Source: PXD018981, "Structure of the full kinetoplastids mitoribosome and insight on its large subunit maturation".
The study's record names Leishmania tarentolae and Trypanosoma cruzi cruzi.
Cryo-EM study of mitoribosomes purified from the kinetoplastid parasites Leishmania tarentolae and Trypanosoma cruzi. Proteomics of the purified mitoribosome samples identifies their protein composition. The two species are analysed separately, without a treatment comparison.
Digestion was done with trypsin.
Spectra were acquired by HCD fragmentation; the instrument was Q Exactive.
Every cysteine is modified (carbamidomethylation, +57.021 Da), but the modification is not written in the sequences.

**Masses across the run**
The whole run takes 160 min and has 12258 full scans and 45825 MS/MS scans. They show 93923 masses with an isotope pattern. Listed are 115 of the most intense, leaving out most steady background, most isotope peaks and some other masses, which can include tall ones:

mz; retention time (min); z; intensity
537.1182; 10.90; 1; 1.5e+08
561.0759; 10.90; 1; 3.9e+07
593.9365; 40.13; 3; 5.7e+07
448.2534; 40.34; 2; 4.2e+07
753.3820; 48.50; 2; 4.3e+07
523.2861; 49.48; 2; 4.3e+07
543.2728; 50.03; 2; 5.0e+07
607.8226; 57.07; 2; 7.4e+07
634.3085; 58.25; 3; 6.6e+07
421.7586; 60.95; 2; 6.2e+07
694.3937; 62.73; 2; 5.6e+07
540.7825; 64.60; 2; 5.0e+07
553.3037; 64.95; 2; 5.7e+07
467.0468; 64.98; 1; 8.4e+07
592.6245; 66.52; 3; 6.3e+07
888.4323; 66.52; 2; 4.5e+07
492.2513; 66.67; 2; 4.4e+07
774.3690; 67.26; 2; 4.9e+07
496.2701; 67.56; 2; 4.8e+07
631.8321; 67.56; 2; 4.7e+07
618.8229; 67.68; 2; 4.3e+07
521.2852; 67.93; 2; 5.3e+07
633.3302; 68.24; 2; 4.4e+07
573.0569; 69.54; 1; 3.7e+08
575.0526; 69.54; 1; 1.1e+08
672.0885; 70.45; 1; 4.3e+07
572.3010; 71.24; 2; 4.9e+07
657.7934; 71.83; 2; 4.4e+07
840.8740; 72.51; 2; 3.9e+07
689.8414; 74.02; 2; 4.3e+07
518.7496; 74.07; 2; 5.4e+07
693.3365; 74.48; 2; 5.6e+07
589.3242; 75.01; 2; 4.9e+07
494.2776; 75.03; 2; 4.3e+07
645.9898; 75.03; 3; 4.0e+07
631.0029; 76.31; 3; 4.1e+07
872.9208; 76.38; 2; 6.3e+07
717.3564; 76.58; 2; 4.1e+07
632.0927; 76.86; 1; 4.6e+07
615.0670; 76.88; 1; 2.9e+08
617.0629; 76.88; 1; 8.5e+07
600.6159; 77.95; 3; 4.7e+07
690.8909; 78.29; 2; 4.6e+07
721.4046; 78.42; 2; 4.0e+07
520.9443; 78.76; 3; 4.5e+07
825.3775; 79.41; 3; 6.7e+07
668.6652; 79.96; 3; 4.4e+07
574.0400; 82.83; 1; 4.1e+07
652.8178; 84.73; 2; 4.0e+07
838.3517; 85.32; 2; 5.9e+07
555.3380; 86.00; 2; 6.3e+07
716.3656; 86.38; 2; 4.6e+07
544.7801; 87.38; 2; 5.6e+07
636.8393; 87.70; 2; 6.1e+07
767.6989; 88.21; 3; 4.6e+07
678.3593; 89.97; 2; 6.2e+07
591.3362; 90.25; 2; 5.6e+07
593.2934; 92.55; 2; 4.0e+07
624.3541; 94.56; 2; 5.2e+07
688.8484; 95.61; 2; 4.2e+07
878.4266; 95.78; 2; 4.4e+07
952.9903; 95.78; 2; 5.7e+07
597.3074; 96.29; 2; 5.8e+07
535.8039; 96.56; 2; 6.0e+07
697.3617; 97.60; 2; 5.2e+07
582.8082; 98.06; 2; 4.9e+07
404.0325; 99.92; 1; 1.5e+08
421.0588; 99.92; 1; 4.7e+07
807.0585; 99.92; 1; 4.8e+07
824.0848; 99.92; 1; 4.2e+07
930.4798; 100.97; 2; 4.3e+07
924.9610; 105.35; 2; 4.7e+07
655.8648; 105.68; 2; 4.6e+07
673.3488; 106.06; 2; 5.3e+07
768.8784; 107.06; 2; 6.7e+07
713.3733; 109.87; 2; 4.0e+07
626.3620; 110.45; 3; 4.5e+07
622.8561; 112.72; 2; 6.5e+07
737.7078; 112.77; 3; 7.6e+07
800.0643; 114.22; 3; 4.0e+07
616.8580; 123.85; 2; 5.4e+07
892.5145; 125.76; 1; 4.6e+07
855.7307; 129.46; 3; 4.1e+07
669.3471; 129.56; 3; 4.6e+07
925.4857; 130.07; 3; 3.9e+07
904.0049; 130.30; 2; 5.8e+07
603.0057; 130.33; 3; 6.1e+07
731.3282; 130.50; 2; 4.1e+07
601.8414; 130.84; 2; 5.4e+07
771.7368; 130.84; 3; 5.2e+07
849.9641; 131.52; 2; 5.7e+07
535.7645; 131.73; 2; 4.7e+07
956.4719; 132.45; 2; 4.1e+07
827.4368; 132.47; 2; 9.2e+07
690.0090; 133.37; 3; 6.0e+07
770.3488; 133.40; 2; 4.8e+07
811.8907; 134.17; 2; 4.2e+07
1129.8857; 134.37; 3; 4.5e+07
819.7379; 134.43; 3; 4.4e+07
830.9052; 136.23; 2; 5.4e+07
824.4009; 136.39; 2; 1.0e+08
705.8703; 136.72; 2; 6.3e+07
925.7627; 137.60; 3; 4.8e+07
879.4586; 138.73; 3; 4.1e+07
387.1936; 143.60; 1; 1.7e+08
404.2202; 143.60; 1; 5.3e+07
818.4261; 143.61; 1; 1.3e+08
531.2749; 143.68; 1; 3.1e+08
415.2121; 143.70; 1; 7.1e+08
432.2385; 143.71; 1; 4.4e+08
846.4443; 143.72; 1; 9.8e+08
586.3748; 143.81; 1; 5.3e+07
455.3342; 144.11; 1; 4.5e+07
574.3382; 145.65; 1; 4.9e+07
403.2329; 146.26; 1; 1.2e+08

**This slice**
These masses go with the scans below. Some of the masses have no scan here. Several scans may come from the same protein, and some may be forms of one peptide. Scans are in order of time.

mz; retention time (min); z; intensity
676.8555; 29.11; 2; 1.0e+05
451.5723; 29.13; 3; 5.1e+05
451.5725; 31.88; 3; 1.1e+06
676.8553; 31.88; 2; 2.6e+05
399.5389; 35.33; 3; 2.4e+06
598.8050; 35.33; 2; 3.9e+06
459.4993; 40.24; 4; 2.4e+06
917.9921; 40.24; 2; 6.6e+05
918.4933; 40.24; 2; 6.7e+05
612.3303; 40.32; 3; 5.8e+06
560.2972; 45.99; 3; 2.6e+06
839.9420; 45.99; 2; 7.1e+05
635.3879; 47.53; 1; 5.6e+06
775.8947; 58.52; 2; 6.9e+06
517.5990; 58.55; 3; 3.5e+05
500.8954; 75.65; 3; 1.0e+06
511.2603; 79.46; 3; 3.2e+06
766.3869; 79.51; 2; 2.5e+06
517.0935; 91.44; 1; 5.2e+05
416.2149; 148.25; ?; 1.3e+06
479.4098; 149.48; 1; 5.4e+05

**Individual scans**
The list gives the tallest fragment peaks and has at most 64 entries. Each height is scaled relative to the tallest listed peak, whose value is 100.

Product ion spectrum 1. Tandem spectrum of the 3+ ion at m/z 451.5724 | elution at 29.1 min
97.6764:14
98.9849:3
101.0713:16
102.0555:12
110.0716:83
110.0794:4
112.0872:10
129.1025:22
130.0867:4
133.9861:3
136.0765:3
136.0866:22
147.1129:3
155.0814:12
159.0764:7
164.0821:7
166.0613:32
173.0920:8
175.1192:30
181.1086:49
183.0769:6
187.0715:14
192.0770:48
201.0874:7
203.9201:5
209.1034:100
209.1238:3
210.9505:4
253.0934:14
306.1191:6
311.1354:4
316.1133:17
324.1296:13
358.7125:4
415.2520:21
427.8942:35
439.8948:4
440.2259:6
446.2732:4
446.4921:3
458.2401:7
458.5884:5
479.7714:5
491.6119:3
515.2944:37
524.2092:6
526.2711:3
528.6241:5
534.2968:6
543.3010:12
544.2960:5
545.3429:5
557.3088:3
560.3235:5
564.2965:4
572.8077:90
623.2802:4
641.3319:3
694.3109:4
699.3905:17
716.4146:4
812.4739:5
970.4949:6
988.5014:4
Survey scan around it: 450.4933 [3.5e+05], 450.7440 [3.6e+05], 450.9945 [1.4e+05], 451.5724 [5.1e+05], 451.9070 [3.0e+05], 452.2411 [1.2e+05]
First choice: AHDAELGVQTRR, probability 99%
Protein: Dnaj-like protein (LtaPh_3011400, A0A640KMY6)
Fragment annotation: imm(Q) = 101.0713 | imm(E) = 102.0555 | imm(H) = 110.0716 | imm(R-17) = 112.0872 | DA-28 internal = 159.0764 | AE-28 internal = 173.0920 | y1 = 175.1192 | a2 = 181.1086 | AE-18 internal = 183.0769 | DA internal = 187.0715 | AE internal = 201.0874 | b2 = 209.1034 | HD internal = 253.0934 | b3-18 = 306.1191 | DAE internal = 316.1133 | b3 = 324.1296 | y6^2 = 358.7125 | y7^2 = 415.2520 | y11^3 = 427.8942 | y8^2 = 479.7714 | y9^2 = 515.2944 | b5 = 524.2092 | y4-17 = 543.3010 | y4 = 560.3235 | y10-17^2 = 564.2965 | y10^2 = 572.8077 | y11^2 = 641.3319 | b7 = 694.3109 | y6-17 = 699.3905 | y6 = 716.4146 | y7-17 = 812.4739

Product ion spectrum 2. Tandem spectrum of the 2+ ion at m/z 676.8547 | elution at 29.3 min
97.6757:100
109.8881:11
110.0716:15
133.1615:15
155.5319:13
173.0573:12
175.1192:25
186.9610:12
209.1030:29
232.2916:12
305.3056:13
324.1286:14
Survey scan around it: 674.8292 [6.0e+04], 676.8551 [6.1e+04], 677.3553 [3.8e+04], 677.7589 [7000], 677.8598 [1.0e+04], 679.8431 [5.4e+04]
The same neutral mass as scan 1, in a different charge state and at about the same time. Recurring here: scan 1's b2, b3 and y1.
First choice: AHDAELGVQTRR, probability 90%
Protein: Dnaj-like protein (LtaPh_3011400, A0A640KMY6)
Fragment annotation: imm(H) = 110.0716 | y1 = 175.1192 | b2 = 209.1030 | b3 = 324.1286

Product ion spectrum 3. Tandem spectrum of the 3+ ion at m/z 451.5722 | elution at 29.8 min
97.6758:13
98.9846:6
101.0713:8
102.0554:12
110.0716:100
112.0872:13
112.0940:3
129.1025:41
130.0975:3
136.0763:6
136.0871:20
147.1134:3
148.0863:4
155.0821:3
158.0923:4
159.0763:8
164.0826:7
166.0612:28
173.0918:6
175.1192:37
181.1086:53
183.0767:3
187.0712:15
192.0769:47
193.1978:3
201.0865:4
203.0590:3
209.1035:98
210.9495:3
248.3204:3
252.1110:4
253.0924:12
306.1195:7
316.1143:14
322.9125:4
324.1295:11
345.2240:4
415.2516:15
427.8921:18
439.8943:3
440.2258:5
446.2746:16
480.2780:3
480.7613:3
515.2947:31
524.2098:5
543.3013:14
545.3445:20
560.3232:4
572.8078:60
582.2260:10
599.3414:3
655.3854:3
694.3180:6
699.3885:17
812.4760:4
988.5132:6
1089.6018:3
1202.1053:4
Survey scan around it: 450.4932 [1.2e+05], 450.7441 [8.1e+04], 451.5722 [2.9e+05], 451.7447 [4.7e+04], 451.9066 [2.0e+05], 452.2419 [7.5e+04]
The same neutral mass as scan 2, at another charge and at about the same time. Recurring here: scan 2's b2, b3 and y1.
First choice: AHDAELGVQTRR, probability 99%
Protein: Dnaj-like protein (LtaPh_3011400, A0A640KMY6)
Fragment annotation: imm(Q) = 101.0713 | imm(E) = 102.0554 | imm(H) = 110.0716 | imm(R-17) = 112.0872 | y1-17 = 158.0923 | DA-28 internal = 159.0763 | AE-28 internal = 173.0918 | y1 = 175.1192 | a2 = 181.1086 | AE-18 internal = 183.0767 | DA internal = 187.0712 | AE internal = 201.0865 | b2 = 209.1035 | HD internal = 253.0924 | b3-18 = 306.1195 | DAE internal = 316.1143 | b3 = 324.1295 | y7^2 = 415.2516 | y11^3 = 427.8921 | y9^2 = 515.2947 | b5 = 524.2098 | y4-17 = 543.3013 | y4 = 560.3232 | y10^2 = 572.8078 | b7 = 694.3180 | y6-17 = 699.3885 | y7-17 = 812.4760

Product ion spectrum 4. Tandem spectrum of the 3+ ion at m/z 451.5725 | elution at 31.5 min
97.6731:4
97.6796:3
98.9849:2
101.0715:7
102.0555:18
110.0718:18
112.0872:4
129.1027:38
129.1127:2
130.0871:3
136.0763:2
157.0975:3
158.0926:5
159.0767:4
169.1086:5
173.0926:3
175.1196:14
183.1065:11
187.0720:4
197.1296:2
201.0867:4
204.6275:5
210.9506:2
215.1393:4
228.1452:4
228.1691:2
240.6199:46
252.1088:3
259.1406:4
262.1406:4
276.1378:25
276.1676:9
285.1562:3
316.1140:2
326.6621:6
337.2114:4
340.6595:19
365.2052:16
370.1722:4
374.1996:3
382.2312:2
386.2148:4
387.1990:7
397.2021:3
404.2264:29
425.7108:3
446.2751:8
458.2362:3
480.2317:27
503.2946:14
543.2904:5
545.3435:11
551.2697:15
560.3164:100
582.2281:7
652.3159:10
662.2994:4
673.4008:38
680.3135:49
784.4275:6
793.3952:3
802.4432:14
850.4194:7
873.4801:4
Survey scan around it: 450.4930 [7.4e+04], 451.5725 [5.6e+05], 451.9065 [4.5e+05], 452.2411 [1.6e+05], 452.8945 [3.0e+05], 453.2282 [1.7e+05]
First choice: RAHDAELGVQTR, probability 99%
Protein: Dnaj-like protein (LtaPh_3011400, A0A640KMY6)
Fragment annotation: imm(Q) = 101.0715 | imm(E) = 102.0555 | imm(H) = 110.0718 | imm(R-17) = 112.0872 | GV-28 internal = 129.1027 | a1 = 129.1127 | GV internal = 157.0975 | y1-17 = 158.0926 | DA-28 internal = 159.0767 | AE-28 internal = 173.0926 | y1 = 175.1196 | b3^2 = 183.1065 | DA internal = 187.0720 | AE internal = 201.0867 | b2 = 228.1452 | b4^2 = 240.6199 | y2-17 = 259.1406 | b5^2 = 276.1378 | y2 = 276.1676 | GVQ internal = 285.1562 | DAE internal = 316.1140 | a3 = 337.2114 | b6^2 = 340.6595 | b3 = 365.2052 | y3-18 = 386.2148 | y3-17 = 387.1990 | b7^2 = 397.2021 | y3 = 404.2264 | b8^2 = 425.7108 | b4 = 480.2317 | y4 = 503.2946 | y5-17 = 543.2904 | b5 = 551.2697 | y5 = 560.3164 | a6 = 652.3159 | b6-18 = 662.2994 | y6 = 673.4008 | b6 = 680.3135 | y7-18 = 784.4275 | b7 = 793.3952 | y7 = 802.4432 | b8 = 850.4194 | y8 = 873.4801

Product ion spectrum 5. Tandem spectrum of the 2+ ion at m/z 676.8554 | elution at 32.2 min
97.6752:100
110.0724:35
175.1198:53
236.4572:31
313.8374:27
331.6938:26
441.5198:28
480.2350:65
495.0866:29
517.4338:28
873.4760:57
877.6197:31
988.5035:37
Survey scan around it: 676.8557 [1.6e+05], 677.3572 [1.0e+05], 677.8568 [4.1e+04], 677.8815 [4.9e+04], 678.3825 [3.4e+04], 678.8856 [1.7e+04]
The same neutral mass as scan 4, in a different charge state. Recurring here: that scan's b4, y1 and y8.
First choice: RAHDAELGVQTR, probability 90%
Protein: Dnaj-like protein (LtaPh_3011400, A0A640KMY6)
Fragment annotation: imm(H) = 110.0724 | y1 = 175.1198 | b4 = 480.2350 | y8 = 873.4760 | y9 = 988.5035

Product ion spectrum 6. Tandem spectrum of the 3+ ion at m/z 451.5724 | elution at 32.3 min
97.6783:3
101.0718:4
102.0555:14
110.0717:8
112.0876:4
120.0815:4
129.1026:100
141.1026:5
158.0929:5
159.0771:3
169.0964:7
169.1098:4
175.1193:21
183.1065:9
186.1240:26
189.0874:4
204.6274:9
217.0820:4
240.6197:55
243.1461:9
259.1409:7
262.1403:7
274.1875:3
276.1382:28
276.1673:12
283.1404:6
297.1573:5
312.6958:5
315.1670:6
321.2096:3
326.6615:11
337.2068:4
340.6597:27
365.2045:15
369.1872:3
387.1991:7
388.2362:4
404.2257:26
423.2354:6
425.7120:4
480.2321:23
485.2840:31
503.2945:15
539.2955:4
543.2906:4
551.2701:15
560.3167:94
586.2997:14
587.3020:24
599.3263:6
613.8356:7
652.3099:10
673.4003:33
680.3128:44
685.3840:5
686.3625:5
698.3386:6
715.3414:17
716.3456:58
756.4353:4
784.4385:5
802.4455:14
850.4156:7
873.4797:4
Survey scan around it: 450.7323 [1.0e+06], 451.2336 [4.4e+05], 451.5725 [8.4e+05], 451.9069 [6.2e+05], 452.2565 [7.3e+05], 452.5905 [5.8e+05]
Same precursor as scan 4. Shared peaks include scan 4's y1, y2, y3, y4, y5, y6, y7 and y8.
First choice: RAHDAELGVQTR, probability 99%
Protein: Dnaj-like protein (LtaPh_3011400, A0A640KMY6)
Fragment annotation: imm(Q) = 101.0718 | imm(E) = 102.0555 | imm(H) = 110.0717 | imm(R-17) = 112.0876 | y1-17 = 158.0929 | y1 = 175.1193 | b3^2 = 183.1065 | b4^2 = 240.6197 | y4-18^2 = 243.1461 | y2-17 = 259.1409 | b5^2 = 276.1382 | y2 = 276.1673 | y6^2 = 337.2068 | b6^2 = 340.6597 | b3 = 365.2045 | y3-17 = 387.1991 | y3 = 404.2257 | b8^2 = 425.7120 | b4 = 480.2321 | y4-18 = 485.2840 | y4 = 503.2945 | y5-17 = 543.2906 | b5 = 551.2701 | y5 = 560.3167 | y6 = 673.4003 | b6 = 680.3128 | y7-18 = 784.4385 | y7 = 802.4455 | b8 = 850.4156 | y8 = 873.4797

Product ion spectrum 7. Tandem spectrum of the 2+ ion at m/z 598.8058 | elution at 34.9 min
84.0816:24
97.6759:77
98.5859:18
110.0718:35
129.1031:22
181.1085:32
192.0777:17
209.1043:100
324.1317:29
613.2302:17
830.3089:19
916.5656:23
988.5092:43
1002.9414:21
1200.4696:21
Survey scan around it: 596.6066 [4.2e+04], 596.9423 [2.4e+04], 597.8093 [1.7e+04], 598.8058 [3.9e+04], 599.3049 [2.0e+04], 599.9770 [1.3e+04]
First choice: AHDAELGVQTR, probability 60%; something unlisted, probability 40%
Protein: Dnaj-like protein (LtaPh_3011400, A0A640KMY6), if the peptide is right
Fragment annotation: imm(H) = 110.0718 | a2 = 181.1085 | b2 = 209.1043 | b3 = 324.1317 | y9 = 988.5092

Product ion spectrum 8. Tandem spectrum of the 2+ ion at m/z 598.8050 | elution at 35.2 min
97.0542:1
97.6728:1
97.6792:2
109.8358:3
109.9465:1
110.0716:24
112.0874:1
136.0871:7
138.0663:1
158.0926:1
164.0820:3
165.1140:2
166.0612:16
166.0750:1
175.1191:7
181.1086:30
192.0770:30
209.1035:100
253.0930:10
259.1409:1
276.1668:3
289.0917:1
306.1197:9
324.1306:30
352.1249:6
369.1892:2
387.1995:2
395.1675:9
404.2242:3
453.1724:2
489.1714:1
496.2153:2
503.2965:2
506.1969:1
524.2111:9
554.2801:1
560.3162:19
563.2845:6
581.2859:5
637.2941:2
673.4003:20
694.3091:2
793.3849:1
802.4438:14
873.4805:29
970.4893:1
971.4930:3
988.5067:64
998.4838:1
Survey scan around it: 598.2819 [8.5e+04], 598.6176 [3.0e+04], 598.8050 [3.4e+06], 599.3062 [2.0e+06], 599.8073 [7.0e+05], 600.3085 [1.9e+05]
Relative to scan 3, the neutral mass is about 156.10 Da lighter. The peaks in common include that scan's b2, b3, b5 and y1. Moved by the same mass: that scan's y4 to 404.2242 (y3 here).
First choice: AHDAELGVQTR, probability 99%
Protein: Dnaj-like protein (LtaPh_3011400, A0A640KMY6)
Fragment annotation: imm(H) = 110.0716 | imm(R-17) = 112.0874 | y1-17 = 158.0926 | y1 = 175.1191 | a2 = 181.1086 | b2 = 209.1035 | HD internal = 253.0930 | y2-17 = 259.1409 | y2 = 276.1668 | b3-18 = 306.1197 | b3 = 324.1306 | y3-17 = 387.1995 | b4 = 395.1675 | y3 = 404.2242 | HDAE internal = 453.1724 | a5 = 496.2153 | y4 = 503.2965 | b5-18 = 506.1969 | b5 = 524.2111 | y10-18^2 = 554.2801 | y5 = 560.3162 | y10^2 = 563.2845 | b6 = 637.2941 | y6 = 673.4003 | b8 = 793.3849 | y7 = 802.4438 | y8 = 873.4805 | y9-18 = 970.4893 | y9 = 988.5067

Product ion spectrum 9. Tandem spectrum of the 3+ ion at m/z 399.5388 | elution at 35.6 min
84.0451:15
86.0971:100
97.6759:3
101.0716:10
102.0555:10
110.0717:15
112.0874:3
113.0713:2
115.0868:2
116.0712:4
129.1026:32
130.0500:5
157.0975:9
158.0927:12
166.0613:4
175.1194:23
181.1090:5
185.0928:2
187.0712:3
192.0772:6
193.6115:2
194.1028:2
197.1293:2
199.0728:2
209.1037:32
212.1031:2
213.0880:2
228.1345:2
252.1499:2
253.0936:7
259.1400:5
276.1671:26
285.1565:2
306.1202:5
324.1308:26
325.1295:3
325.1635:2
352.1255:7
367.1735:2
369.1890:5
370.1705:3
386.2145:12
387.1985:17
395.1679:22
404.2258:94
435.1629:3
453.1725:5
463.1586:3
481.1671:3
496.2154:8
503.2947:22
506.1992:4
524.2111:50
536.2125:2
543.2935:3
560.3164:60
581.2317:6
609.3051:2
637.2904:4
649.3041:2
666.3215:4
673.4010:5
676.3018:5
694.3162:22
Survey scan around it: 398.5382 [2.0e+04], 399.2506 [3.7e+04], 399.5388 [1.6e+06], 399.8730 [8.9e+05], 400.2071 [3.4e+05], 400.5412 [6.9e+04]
Same neutral mass as scan 8, at another charge and at about the same time. The peaks in common include scan 8's b5, b6, y1, y2, y3, y4, y5 and y6.
First choice: AHDAELGVQTR, probability 99%
Protein: Dnaj-like protein (LtaPh_3011400, A0A640KMY6)
Fragment annotation: imm(E-18) = 84.0451 | imm(L/I) = 86.0971 | imm(Q) = 101.0716 | imm(E) = 102.0555 | imm(H) = 110.0717 | imm(R-17) = 112.0874 | GV-28 internal = 129.1026 | GV internal = 157.0975 | y1-17 = 158.0927 | y1 = 175.1194 | a2 = 181.1090 | DA internal = 187.0712 | y3-18^2 = 193.6115 | y3-17^2 = 194.1028 | b2 = 209.1037 | VQ internal = 228.1345 | y4^2 = 252.1499 | HD internal = 253.0936 | y2-17 = 259.1400 | y2 = 276.1671 | GVQ internal = 285.1565 | b3-18 = 306.1202 | b3 = 324.1308 | a4 = 367.1735 | y3-18 = 386.2145 | y3-17 = 387.1985 | b4 = 395.1679 | y3 = 404.2258 | HDAE internal = 453.1725 | a5 = 496.2154 | y4 = 503.2947 | b5-18 = 506.1992 | b5 = 524.2111 | y5-17 = 543.2935 | y5 = 560.3164 | b6 = 637.2904 | a7 = 666.3215 | y6 = 673.4010 | b7-18 = 676.3018 | b7 = 694.3162

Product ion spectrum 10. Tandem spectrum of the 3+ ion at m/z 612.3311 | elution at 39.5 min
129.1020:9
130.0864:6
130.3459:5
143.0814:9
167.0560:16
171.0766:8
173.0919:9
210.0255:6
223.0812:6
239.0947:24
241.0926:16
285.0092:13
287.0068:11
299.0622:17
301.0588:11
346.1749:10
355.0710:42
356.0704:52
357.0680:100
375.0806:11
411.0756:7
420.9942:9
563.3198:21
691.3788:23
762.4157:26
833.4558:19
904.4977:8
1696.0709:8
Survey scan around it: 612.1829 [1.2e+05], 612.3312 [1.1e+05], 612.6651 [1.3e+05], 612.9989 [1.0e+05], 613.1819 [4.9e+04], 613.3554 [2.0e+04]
First choice: RKQQTSTTAAAGAPFTAK, probability 90%
Protein: Dnaj-like protein (LtaPh_3011400, A0A640KMY6)
Fragment annotation: y1-18 = 129.1020 | y1-17 = 130.0864 | PFT internal = 346.1749 | y5 = 563.3198 | y7 = 691.3788 | y8 = 762.4157 | y9 = 833.4558 | y10 = 904.4977

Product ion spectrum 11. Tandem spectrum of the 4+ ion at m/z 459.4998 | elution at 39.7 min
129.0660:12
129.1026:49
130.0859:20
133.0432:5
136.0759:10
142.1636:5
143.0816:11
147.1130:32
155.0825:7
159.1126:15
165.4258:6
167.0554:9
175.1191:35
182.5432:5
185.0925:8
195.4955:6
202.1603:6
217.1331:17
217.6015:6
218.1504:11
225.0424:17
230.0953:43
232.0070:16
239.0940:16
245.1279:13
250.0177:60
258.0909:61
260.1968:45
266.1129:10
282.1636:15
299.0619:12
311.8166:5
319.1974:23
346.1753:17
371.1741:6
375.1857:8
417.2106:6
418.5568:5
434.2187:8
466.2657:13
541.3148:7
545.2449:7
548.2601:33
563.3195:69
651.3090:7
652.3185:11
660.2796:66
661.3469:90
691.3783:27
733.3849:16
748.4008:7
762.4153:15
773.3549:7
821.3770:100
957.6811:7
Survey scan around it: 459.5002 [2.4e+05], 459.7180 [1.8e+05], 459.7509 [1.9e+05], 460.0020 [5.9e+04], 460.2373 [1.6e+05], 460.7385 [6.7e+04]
The same neutral mass as scan 10, at another charge and at about the same time. The peaks in common include that scan's y5, y7 and y8.
First choice: RKQQTSTTAAAGAPFTAK, probability 90%
Protein: Dnaj-like protein (LtaPh_3011400, A0A640KMY6)
Fragment annotation: y1-18 = 129.1026 | y1-17 = 130.0859 | y1 = 147.1130 | y2 = 218.1504 | y5^2 = 282.1636 | y3 = 319.1974 | PFT internal = 346.1753 | APFT internal = 417.2106 | y4 = 466.2657 | y5 = 563.3195 | y7 = 691.3783 | y8 = 762.4153

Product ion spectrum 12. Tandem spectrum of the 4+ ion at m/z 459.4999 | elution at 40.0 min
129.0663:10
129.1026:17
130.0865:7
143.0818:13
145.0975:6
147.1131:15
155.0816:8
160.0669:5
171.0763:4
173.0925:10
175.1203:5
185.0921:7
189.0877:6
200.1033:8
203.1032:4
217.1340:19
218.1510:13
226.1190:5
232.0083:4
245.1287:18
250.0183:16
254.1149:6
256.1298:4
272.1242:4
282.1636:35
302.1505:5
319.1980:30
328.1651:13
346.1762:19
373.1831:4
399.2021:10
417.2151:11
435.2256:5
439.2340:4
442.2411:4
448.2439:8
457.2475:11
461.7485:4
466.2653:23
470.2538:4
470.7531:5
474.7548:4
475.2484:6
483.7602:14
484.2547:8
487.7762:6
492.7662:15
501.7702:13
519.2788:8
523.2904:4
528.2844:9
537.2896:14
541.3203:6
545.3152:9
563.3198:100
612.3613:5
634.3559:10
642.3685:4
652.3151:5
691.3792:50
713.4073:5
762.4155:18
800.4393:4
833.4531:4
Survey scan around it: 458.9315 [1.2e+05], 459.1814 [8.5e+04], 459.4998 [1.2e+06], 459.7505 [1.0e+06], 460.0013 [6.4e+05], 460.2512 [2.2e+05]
Same precursor as scan 11 and at about the same time. Shared peaks include scan 11's y1, y2, y3, y4, y5, y5^2, y7 and y8.
First choice: RKQQTSTTAAAGAPFTAK, probability 99%
Protein: Dnaj-like protein (LtaPh_3011400, A0A640KMY6)
Fragment annotation: AG internal = 129.0663 | y1-18 = 129.1026 | y1-17 = 130.0865 | AA internal = 143.0818 | TA-28 internal = 145.0975 | y1 = 147.1131 | TA-18 internal = 155.0816 | TS-18 internal = 171.0763 | TA internal = 173.0925 | TT-18 internal = 185.0921 | TS internal = 189.0877 | AAG internal = 200.1033 | TT internal = 203.1032 | PF-28 internal = 217.1340 | y2 = 218.1510 | GAP internal = 226.1190 | PF internal = 245.1287 | y5^2 = 282.1636 | y3 = 319.1980 | PFT-18 internal = 328.1651 | PFT internal = 346.1762 | APFT internal = 417.2151 | b14^3 = 457.2475 | y4 = 466.2653 | b9-18^2 = 492.7662 | b9^2 = 501.7702 | b10-18^2 = 528.2844 | b10^2 = 537.2896 | b4 = 541.3203 | y5 = 563.3198 | y6 = 634.3559 | b5 = 642.3685 | y7 = 691.3792 | y8 = 762.4155 | y9 = 833.4531

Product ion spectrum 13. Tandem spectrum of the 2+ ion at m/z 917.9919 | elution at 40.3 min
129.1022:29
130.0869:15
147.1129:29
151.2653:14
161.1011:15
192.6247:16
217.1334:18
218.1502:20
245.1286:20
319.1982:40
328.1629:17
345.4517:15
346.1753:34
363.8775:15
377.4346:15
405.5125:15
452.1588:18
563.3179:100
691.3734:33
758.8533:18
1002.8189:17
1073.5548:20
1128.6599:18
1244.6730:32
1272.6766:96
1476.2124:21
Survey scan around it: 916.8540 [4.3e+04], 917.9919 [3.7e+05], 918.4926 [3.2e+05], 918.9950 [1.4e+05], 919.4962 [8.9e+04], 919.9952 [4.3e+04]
Same neutral mass as scan 11, in a different charge state. The peaks in common include scan 11's y1, y2, y3, y5 and y7.
First choice: RKQQTSTTAAAGAPFTAK, probability 90%
Protein: Dnaj-like protein (LtaPh_3011400, A0A640KMY6)
Fragment annotation: y1-18 = 129.1022 | y1-17 = 130.0869 | y1 = 147.1129 | PF-28 internal = 217.1334 | y2 = 218.1502 | PF internal = 245.1286 | y3 = 319.1982 | PFT-18 internal = 328.1629 | PFT internal = 346.1753 | y5 = 563.3179 | y7 = 691.3734 | a13 = 1244.6730 | b13 = 1272.6766

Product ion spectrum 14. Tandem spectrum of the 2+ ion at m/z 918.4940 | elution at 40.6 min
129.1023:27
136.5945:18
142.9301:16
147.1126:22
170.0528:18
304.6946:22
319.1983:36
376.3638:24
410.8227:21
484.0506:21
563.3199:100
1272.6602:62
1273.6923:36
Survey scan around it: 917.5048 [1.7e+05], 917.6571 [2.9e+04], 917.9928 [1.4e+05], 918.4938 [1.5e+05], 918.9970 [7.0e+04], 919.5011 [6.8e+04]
First choice: RKQQTSTTAAAGAPFTAK with an M+1 precursor, probability 60%; something unlisted, probability 40%
Protein: Dnaj-like protein (LtaPh_3011400, A0A640KMY6), if the peptide is right
Fragment annotation: y1-18 = 129.1023 | y1 = 147.1126 | y3 = 319.1983 | y5 = 563.3199 | b13 = 1272.6602

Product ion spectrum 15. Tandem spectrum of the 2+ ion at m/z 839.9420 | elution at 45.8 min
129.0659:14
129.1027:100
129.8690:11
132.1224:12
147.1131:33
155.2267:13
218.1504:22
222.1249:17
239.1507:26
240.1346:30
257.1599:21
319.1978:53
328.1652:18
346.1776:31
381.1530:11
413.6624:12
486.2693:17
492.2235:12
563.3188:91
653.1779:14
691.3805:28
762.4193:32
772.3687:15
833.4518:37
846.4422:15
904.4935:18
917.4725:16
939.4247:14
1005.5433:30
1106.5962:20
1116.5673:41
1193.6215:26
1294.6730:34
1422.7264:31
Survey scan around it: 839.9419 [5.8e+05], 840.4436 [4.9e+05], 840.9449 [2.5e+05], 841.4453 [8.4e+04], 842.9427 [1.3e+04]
Relative to scan 13, this peptide measures about 156.10 Da lighter. Recurring here: that scan's y1, y2, y3, y5 and y7. Shifted by that mass: that scan's b13 to 1116.5673 (b12 here).
First choice: KQQTSTTAAAGAPFTAK, probability 99%
Protein: Dnaj-like protein (LtaPh_3011400, A0A640KMY6)
Fragment annotation: AG internal = 129.0659 | y1-18 = 129.1027 | y1 = 147.1131 | y2 = 218.1504 | b2-18 = 239.1507 | b2-17 = 240.1346 | b2 = 257.1599 | y3 = 319.1978 | PFT-18 internal = 328.1652 | PFT internal = 346.1776 | b4 = 486.2693 | y5 = 563.3188 | y7 = 691.3805 | y8 = 762.4193 | y9 = 833.4518 | b8 = 846.4422 | y10 = 904.4935 | b9 = 917.4725 | y11 = 1005.5433 | y12 = 1106.5962 | b12 = 1116.5673 | y13 = 1193.6215 | y14 = 1294.6730 | y15 = 1422.7264

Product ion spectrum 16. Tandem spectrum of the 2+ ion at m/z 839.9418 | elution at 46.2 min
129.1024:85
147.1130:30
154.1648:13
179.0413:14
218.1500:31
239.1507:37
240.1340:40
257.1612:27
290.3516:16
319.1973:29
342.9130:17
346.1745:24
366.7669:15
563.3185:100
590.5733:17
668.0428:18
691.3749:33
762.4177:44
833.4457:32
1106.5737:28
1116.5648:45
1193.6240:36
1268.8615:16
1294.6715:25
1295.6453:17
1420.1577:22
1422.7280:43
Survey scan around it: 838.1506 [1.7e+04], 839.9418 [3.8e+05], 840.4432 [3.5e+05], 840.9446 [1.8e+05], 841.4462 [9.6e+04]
The same precursor as scan 15 and at about the same time. The peaks in common include that scan's y5, y7, y8, y9, y12, y13, y14 and y15.
First choice: KQQTSTTAAAGAPFTAK, probability 99%
Protein: Dnaj-like protein (LtaPh_3011400, A0A640KMY6)
Fragment annotation: y1-18 = 129.1024 | y1 = 147.1130 | y2 = 218.1500 | b2-18 = 239.1507 | b2-17 = 240.1340 | b2 = 257.1612 | y3 = 319.1973 | PFT internal = 346.1745 | y5 = 563.3185 | y7 = 691.3749 | y8 = 762.4177 | y9 = 833.4457 | y12 = 1106.5737 | b12 = 1116.5648 | y13 = 1193.6240 | y14 = 1294.6715 | y15 = 1422.7280

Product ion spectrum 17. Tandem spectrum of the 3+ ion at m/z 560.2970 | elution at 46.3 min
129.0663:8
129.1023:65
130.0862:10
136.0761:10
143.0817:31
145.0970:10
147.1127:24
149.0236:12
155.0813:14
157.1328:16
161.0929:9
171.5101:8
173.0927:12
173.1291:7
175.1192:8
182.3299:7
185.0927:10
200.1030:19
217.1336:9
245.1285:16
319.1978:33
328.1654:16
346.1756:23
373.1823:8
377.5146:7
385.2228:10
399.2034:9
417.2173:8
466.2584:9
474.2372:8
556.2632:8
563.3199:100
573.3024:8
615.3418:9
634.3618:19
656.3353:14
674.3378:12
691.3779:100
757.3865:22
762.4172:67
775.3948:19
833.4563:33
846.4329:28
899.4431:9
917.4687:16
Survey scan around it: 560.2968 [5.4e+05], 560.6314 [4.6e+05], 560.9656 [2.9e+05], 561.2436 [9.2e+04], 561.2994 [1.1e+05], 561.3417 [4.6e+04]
Same neutral mass as scan 16, at another charge and at about the same time. Recurring here: scan 16's y1, y3, y5, y7, y8 and y9.
First choice: KQQTSTTAAAGAPFTAK, probability 99%
Protein: Dnaj-like protein (LtaPh_3011400, A0A640KMY6)
Fragment annotation: AG internal = 129.0663 | y1-18 = 129.1023 | y1-17 = 130.0862 | AA internal = 143.0817 | TA-28 internal = 145.0970 | y1 = 147.1127 | TA-18 internal = 155.0813 | TA internal = 173.0927 | AAG internal = 200.1030 | PF-28 internal = 217.1336 | PF internal = 245.1285 | y3 = 319.1978 | PFT-18 internal = 328.1654 | PFT internal = 346.1756 | b3 = 385.2228 | y5 = 563.3199 | b5 = 573.3024 | y6 = 634.3618 | b6-18 = 656.3353 | y7 = 691.3779 | b7-18 = 757.3865 | y8 = 762.4172 | b7 = 775.3948 | y9 = 833.4563 | b8 = 846.4329 | b9 = 917.4687

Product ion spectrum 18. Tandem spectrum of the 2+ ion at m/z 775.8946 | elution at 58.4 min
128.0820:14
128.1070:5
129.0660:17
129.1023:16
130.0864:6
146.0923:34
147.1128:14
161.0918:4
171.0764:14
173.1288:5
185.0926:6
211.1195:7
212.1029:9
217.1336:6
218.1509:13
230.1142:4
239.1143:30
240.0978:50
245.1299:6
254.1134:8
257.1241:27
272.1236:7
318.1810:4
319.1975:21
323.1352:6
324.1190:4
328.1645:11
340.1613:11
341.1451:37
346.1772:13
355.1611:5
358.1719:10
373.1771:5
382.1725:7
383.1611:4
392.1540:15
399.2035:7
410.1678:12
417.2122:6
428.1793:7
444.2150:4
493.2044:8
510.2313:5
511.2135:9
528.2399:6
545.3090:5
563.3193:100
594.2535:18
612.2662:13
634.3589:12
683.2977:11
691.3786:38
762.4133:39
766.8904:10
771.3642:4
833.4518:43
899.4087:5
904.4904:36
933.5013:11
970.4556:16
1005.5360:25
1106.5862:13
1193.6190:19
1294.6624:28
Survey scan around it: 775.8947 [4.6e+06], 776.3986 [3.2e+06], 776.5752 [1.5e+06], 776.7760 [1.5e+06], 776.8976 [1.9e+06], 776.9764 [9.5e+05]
Compared with scan 16, the neutral mass is about 128.09 Da lighter. Recurring here: that scan's y3, y5, y7, y8, y9, y12, y13 and y14.
First choice: QQTSTTAAAGAPFTAK, probability 99%
Protein: Dnaj-like protein (LtaPh_3011400, A0A640KMY6)
Fragment annotation: AG internal = 129.0660 | y1-18 = 129.1023 | y1-17 = 130.0864 | y1 = 147.1128 | QT-18 internal = 212.1029 | PF-28 internal = 217.1336 | y2 = 218.1509 | QT internal = 230.1142 | b2-18 = 239.1143 | b2-17 = 240.0978 | PF internal = 245.1299 | b2 = 257.1241 | y3 = 319.1975 | PFT-18 internal = 328.1645 | b3-18 = 340.1613 | b3-17 = 341.1451 | PFT internal = 346.1772 | b3 = 358.1719 | APFT internal = 417.2122 | b4-17 = 428.1793 | b5-18 = 528.2399 | y5-18 = 545.3090 | y5 = 563.3193 | y6 = 634.3589 | y7 = 691.3786 | y8 = 762.4133 | precursor-18^2 = 766.8904 | b8-18 = 771.3642 | y9 = 833.4518 | y10 = 904.4904 | b11-18 = 970.4556 | y11 = 1005.5360 | y12 = 1106.5862 | y13 = 1193.6190 | y14 = 1294.6624

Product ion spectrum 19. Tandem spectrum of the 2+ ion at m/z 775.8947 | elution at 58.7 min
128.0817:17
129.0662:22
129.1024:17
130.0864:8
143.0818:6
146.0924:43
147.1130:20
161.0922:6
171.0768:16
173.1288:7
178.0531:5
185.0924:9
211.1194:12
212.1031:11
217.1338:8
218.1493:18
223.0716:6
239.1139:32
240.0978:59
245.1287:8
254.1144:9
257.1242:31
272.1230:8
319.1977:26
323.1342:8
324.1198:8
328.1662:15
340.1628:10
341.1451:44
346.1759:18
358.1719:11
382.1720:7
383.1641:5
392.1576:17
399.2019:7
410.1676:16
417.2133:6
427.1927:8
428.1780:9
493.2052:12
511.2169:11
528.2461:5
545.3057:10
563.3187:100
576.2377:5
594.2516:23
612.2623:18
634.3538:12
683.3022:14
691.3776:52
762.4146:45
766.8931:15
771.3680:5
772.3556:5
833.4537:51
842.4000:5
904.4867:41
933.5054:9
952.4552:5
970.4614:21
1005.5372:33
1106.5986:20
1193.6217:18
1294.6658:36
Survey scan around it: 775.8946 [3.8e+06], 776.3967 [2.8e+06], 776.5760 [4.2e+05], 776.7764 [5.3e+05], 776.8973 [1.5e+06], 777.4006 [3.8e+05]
Same precursor as scan 18 and at about the same time. Recurring here: that scan's y6, y7, y8, y9, y10, y11, y13 and y14.
First choice: QQTSTTAAAGAPFTAK, probability 99%
Protein: Dnaj-like protein (LtaPh_3011400, A0A640KMY6)
Fragment annotation: AG internal = 129.0662 | y1-18 = 129.1024 | y1-17 = 130.0864 | AA internal = 143.0818 | y1 = 147.1130 | PF-28 internal = 217.1338 | y2 = 218.1493 | b2-18 = 239.1139 | b2-17 = 240.0978 | PF internal = 245.1287 | b2 = 257.1242 | y3 = 319.1977 | PFT-18 internal = 328.1662 | b3-18 = 340.1628 | b3-17 = 341.1451 | PFT internal = 346.1759 | b3 = 358.1719 | APFT internal = 417.2133 | b4-18 = 427.1927 | b4-17 = 428.1780 | b5-18 = 528.2461 | y5-18 = 545.3057 | y5 = 563.3187 | y6 = 634.3538 | y7 = 691.3776 | y8 = 762.4146 | precursor-18^2 = 766.8931 | b8-18 = 771.3680 | y9 = 833.4537 | b9-18 = 842.4000 | y10 = 904.4867 | b11-18 = 970.4614 | y11 = 1005.5372 | y13 = 1193.6217 | y14 = 1294.6658

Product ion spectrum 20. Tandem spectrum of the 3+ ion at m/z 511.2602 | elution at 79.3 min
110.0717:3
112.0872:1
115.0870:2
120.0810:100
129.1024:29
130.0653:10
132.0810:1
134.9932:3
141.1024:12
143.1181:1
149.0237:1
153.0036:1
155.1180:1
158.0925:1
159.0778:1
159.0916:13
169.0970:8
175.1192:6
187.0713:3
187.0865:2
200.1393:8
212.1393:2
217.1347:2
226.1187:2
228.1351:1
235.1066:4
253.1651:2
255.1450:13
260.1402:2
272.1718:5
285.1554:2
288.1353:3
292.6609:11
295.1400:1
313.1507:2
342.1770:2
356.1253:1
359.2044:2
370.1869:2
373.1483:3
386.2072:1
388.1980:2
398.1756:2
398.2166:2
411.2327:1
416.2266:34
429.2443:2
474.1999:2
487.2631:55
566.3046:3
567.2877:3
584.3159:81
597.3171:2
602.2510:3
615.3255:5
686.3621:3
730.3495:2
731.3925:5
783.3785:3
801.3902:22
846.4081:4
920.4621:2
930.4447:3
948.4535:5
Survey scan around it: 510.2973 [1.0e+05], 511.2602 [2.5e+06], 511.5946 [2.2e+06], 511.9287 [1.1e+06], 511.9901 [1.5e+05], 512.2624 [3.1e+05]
First choice: AKAGTWADFPAGSPR, probability 98%
Protein: Dnaj-like protein (LtaPh_3011400, A0A640KMY6)
Fragment annotation: imm(R-17) = 112.0872 | imm(F) = 120.0810 | PA-28 internal = 141.1024 | y1-17 = 158.0925 | GT internal = 159.0778 | imm(W) = 159.0916 | PA internal = 169.0970 | y1 = 175.1192 | AD internal = 187.0713 | b2 = 200.1393 | PAG internal = 226.1187 | b3-18 = 253.1651 | y2-17 = 255.1450 | TW-28 internal = 260.1402 | y2 = 272.1718 | TW internal = 288.1353 | y6^2 = 292.6609 | PAGS internal = 313.1507 | y3-17 = 342.1770 | y3 = 359.2044 | WAD internal = 373.1483 | y4-18 = 398.2166 | b5-18 = 411.2327 | y4 = 416.2266 | b5 = 429.2443 | TWAD internal = 474.1999 | y5 = 487.2631 | y6-18 = 566.3046 | y6-17 = 567.2877 | y6 = 584.3159 | b6-18 = 597.3171 | b6 = 615.3255 | b7 = 686.3621 | b8-18 = 783.3785 | b8 = 801.3902 | y8 = 846.4081 | a9 = 920.4621 | b9-18 = 930.4447 | b9 = 948.4535

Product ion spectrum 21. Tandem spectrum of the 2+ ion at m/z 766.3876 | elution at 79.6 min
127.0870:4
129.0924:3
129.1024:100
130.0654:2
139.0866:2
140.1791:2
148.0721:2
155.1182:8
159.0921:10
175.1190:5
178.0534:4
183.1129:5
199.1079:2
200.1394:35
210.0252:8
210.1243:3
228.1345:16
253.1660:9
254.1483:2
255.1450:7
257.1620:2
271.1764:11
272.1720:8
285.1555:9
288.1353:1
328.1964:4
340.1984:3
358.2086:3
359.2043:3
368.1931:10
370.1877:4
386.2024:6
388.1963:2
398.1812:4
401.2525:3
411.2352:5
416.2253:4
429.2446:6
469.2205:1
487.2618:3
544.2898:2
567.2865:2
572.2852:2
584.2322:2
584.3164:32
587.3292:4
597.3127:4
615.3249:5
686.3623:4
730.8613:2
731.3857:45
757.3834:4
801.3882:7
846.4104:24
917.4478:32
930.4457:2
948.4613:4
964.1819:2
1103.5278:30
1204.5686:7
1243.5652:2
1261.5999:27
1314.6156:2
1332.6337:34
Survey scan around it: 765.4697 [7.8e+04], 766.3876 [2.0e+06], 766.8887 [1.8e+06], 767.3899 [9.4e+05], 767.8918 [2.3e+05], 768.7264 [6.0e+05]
The same neutral mass as scan 20, in a different charge state and at about the same time. Shared peaks include that scan's b9, y1, y2, y3, y4, y5, y6 and y8.
First choice: AKAGTWADFPAGSPR, probability 99%
Protein: Dnaj-like protein (LtaPh_3011400, A0A640KMY6)
Fragment annotation: imm(W) = 159.0921 | y1 = 175.1190 | b2-17 = 183.1129 | b2 = 200.1394 | b3-18 = 253.1660 | b3-17 = 254.1483 | y2-17 = 255.1450 | KAG internal = 257.1620 | b3 = 271.1764 | y2 = 272.1720 | TW internal = 288.1353 | b4 = 328.1964 | KAGT internal = 358.2086 | y3 = 359.2043 | a5 = 401.2525 | b5-18 = 411.2352 | y4 = 416.2253 | b5 = 429.2446 | y5 = 487.2618 | y6-17 = 567.2865 | y6 = 584.3164 | a6 = 587.3292 | b6-18 = 597.3127 | b6 = 615.3249 | b7 = 686.3623 | y14^2 = 730.8613 | y7 = 731.3857 | precursor-18^2 = 757.3834 | b8 = 801.3882 | y8 = 846.4104 | y9 = 917.4478 | b9-18 = 930.4457 | b9 = 948.4613 | y10 = 1103.5278 | y11 = 1204.5686 | b13-17 = 1243.5652 | y12 = 1261.5999 | y13-18 = 1314.6156 | y13 = 1332.6337

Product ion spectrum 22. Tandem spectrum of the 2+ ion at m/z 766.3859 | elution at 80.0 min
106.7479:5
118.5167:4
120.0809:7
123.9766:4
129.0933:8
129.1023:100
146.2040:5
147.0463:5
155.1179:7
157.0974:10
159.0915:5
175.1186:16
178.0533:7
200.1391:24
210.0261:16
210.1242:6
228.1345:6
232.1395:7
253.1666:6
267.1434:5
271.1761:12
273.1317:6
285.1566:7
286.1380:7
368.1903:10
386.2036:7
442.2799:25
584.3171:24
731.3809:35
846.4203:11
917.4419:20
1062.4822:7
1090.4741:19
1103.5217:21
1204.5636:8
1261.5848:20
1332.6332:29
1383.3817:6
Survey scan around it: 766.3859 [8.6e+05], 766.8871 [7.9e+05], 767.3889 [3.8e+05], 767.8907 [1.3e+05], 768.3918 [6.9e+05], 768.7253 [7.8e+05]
Same neutral mass as scan 20, in a different charge state. The peaks in common include that scan's b2, y1, y6 and y8.
First choice: AKAGTWADFPAGSPR, probability 99%
Protein: Dnaj-like protein (LtaPh_3011400, A0A640KMY6)
Fragment annotation: imm(F) = 120.0809 | imm(W) = 159.0915 | y1 = 175.1186 | b2 = 200.1391 | b3-18 = 253.1666 | b3 = 271.1761 | y6 = 584.3171 | y7 = 731.3809 | y8 = 846.4203 | y9 = 917.4419 | y10 = 1103.5217 | y11 = 1204.5636 | y12 = 1261.5848 | y13 = 1332.6332

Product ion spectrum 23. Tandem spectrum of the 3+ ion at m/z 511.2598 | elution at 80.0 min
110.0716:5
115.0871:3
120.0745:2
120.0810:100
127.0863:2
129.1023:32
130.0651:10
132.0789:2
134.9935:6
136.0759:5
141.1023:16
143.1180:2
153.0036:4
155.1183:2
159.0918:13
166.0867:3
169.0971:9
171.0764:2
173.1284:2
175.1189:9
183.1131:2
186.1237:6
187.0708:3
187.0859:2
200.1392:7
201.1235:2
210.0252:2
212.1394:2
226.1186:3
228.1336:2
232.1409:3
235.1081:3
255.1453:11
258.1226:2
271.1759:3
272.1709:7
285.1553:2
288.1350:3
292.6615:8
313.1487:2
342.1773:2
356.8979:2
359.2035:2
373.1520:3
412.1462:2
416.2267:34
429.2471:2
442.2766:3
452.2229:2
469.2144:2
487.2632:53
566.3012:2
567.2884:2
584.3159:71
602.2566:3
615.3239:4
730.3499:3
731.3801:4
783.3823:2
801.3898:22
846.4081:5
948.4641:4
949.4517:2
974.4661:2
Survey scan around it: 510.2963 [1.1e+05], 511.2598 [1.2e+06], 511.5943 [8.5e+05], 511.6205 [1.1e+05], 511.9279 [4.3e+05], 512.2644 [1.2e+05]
The same neutral mass as scan 22, at another charge and at about the same time. Shared peaks include scan 22's b2, b3, y1, y6, y7 and y8.
First choice: AKAGTWADFPAGSPR, probability 99%
Protein: Dnaj-like protein (LtaPh_3011400, A0A640KMY6)
Fragment annotation: imm(F) = 120.0810 | b3-18^2 = 127.0863 | PA-28 internal = 141.1023 | imm(W) = 159.0918 | PA internal = 169.0971 | y1 = 175.1189 | b2-17 = 183.1131 | AD internal = 187.0708 | b2 = 200.1392 | PAG internal = 226.1186 | y2-17 = 255.1453 | WA internal = 258.1226 | b3 = 271.1759 | y2 = 272.1709 | TW internal = 288.1350 | y6^2 = 292.6615 | PAGS internal = 313.1487 | y3-17 = 342.1773 | y3 = 359.2035 | WAD internal = 373.1520 | y4 = 416.2267 | b5 = 429.2471 | y5 = 487.2632 | y6-18 = 566.3012 | y6-17 = 567.2884 | y6 = 584.3159 | b6 = 615.3239 | y7 = 731.3801 | b8-18 = 783.3823 | b8 = 801.3898 | y8 = 846.4081 | b9 = 948.4641

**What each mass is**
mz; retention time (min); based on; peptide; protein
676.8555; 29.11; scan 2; AHDAELGVQTRR; Dnaj-like protein (A0A640KMY6)
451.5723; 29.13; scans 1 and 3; AHDAELGVQTRR; Dnaj-like protein (A0A640KMY6)
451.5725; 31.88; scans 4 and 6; RAHDAELGVQTR; Dnaj-like protein (A0A640KMY6)
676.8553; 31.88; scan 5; RAHDAELGVQTR; Dnaj-like protein (A0A640KMY6)
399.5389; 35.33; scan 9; AHDAELGVQTR; Dnaj-like protein (A0A640KMY6)
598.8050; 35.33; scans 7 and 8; AHDAELGVQTR; Dnaj-like protein (A0A640KMY6)
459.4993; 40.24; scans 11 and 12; RKQQTSTTAAAGAPFTAK; Dnaj-like protein (A0A640KMY6)
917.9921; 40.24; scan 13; RKQQTSTTAAAGAPFTAK; Dnaj-like protein (A0A640KMY6)
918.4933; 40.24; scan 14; RKQQTSTTAAAGAPFTAK with an M+1 precursor (uncertain); Dnaj-like protein (A0A640KMY6), if the peptide is right
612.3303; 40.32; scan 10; RKQQTSTTAAAGAPFTAK; Dnaj-like protein (A0A640KMY6)
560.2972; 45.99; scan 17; KQQTSTTAAAGAPFTAK; Dnaj-like protein (A0A640KMY6)
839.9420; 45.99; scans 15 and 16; KQQTSTTAAAGAPFTAK; Dnaj-like protein (A0A640KMY6)
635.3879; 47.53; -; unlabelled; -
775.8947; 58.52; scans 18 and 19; QQTSTTAAAGAPFTAK; Dnaj-like protein (A0A640KMY6)
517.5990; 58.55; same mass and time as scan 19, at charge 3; QQTSTTAAAGAPFTAK; Dnaj-like protein (A0A640KMY6)
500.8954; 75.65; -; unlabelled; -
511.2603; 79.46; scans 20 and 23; AKAGTWADFPAGSPR; Dnaj-like protein (A0A640KMY6)
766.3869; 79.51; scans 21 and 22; AKAGTWADFPAGSPR; Dnaj-like protein (A0A640KMY6)
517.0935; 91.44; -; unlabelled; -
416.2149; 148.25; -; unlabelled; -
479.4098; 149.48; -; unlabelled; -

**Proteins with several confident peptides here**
- Scans 1, 2, 3, 4, 5, 6, 8, 9, 10, 11, 12, 13, 15, 16, 17, 18, 19, 20, 21, 22 and 23: 7 peptides of Dnaj-like protein (LtaPh_3011400, A0A640KMY6). These scans cover residues 131-175 of its 431 residues. Scans 7 and 14 may belong here too.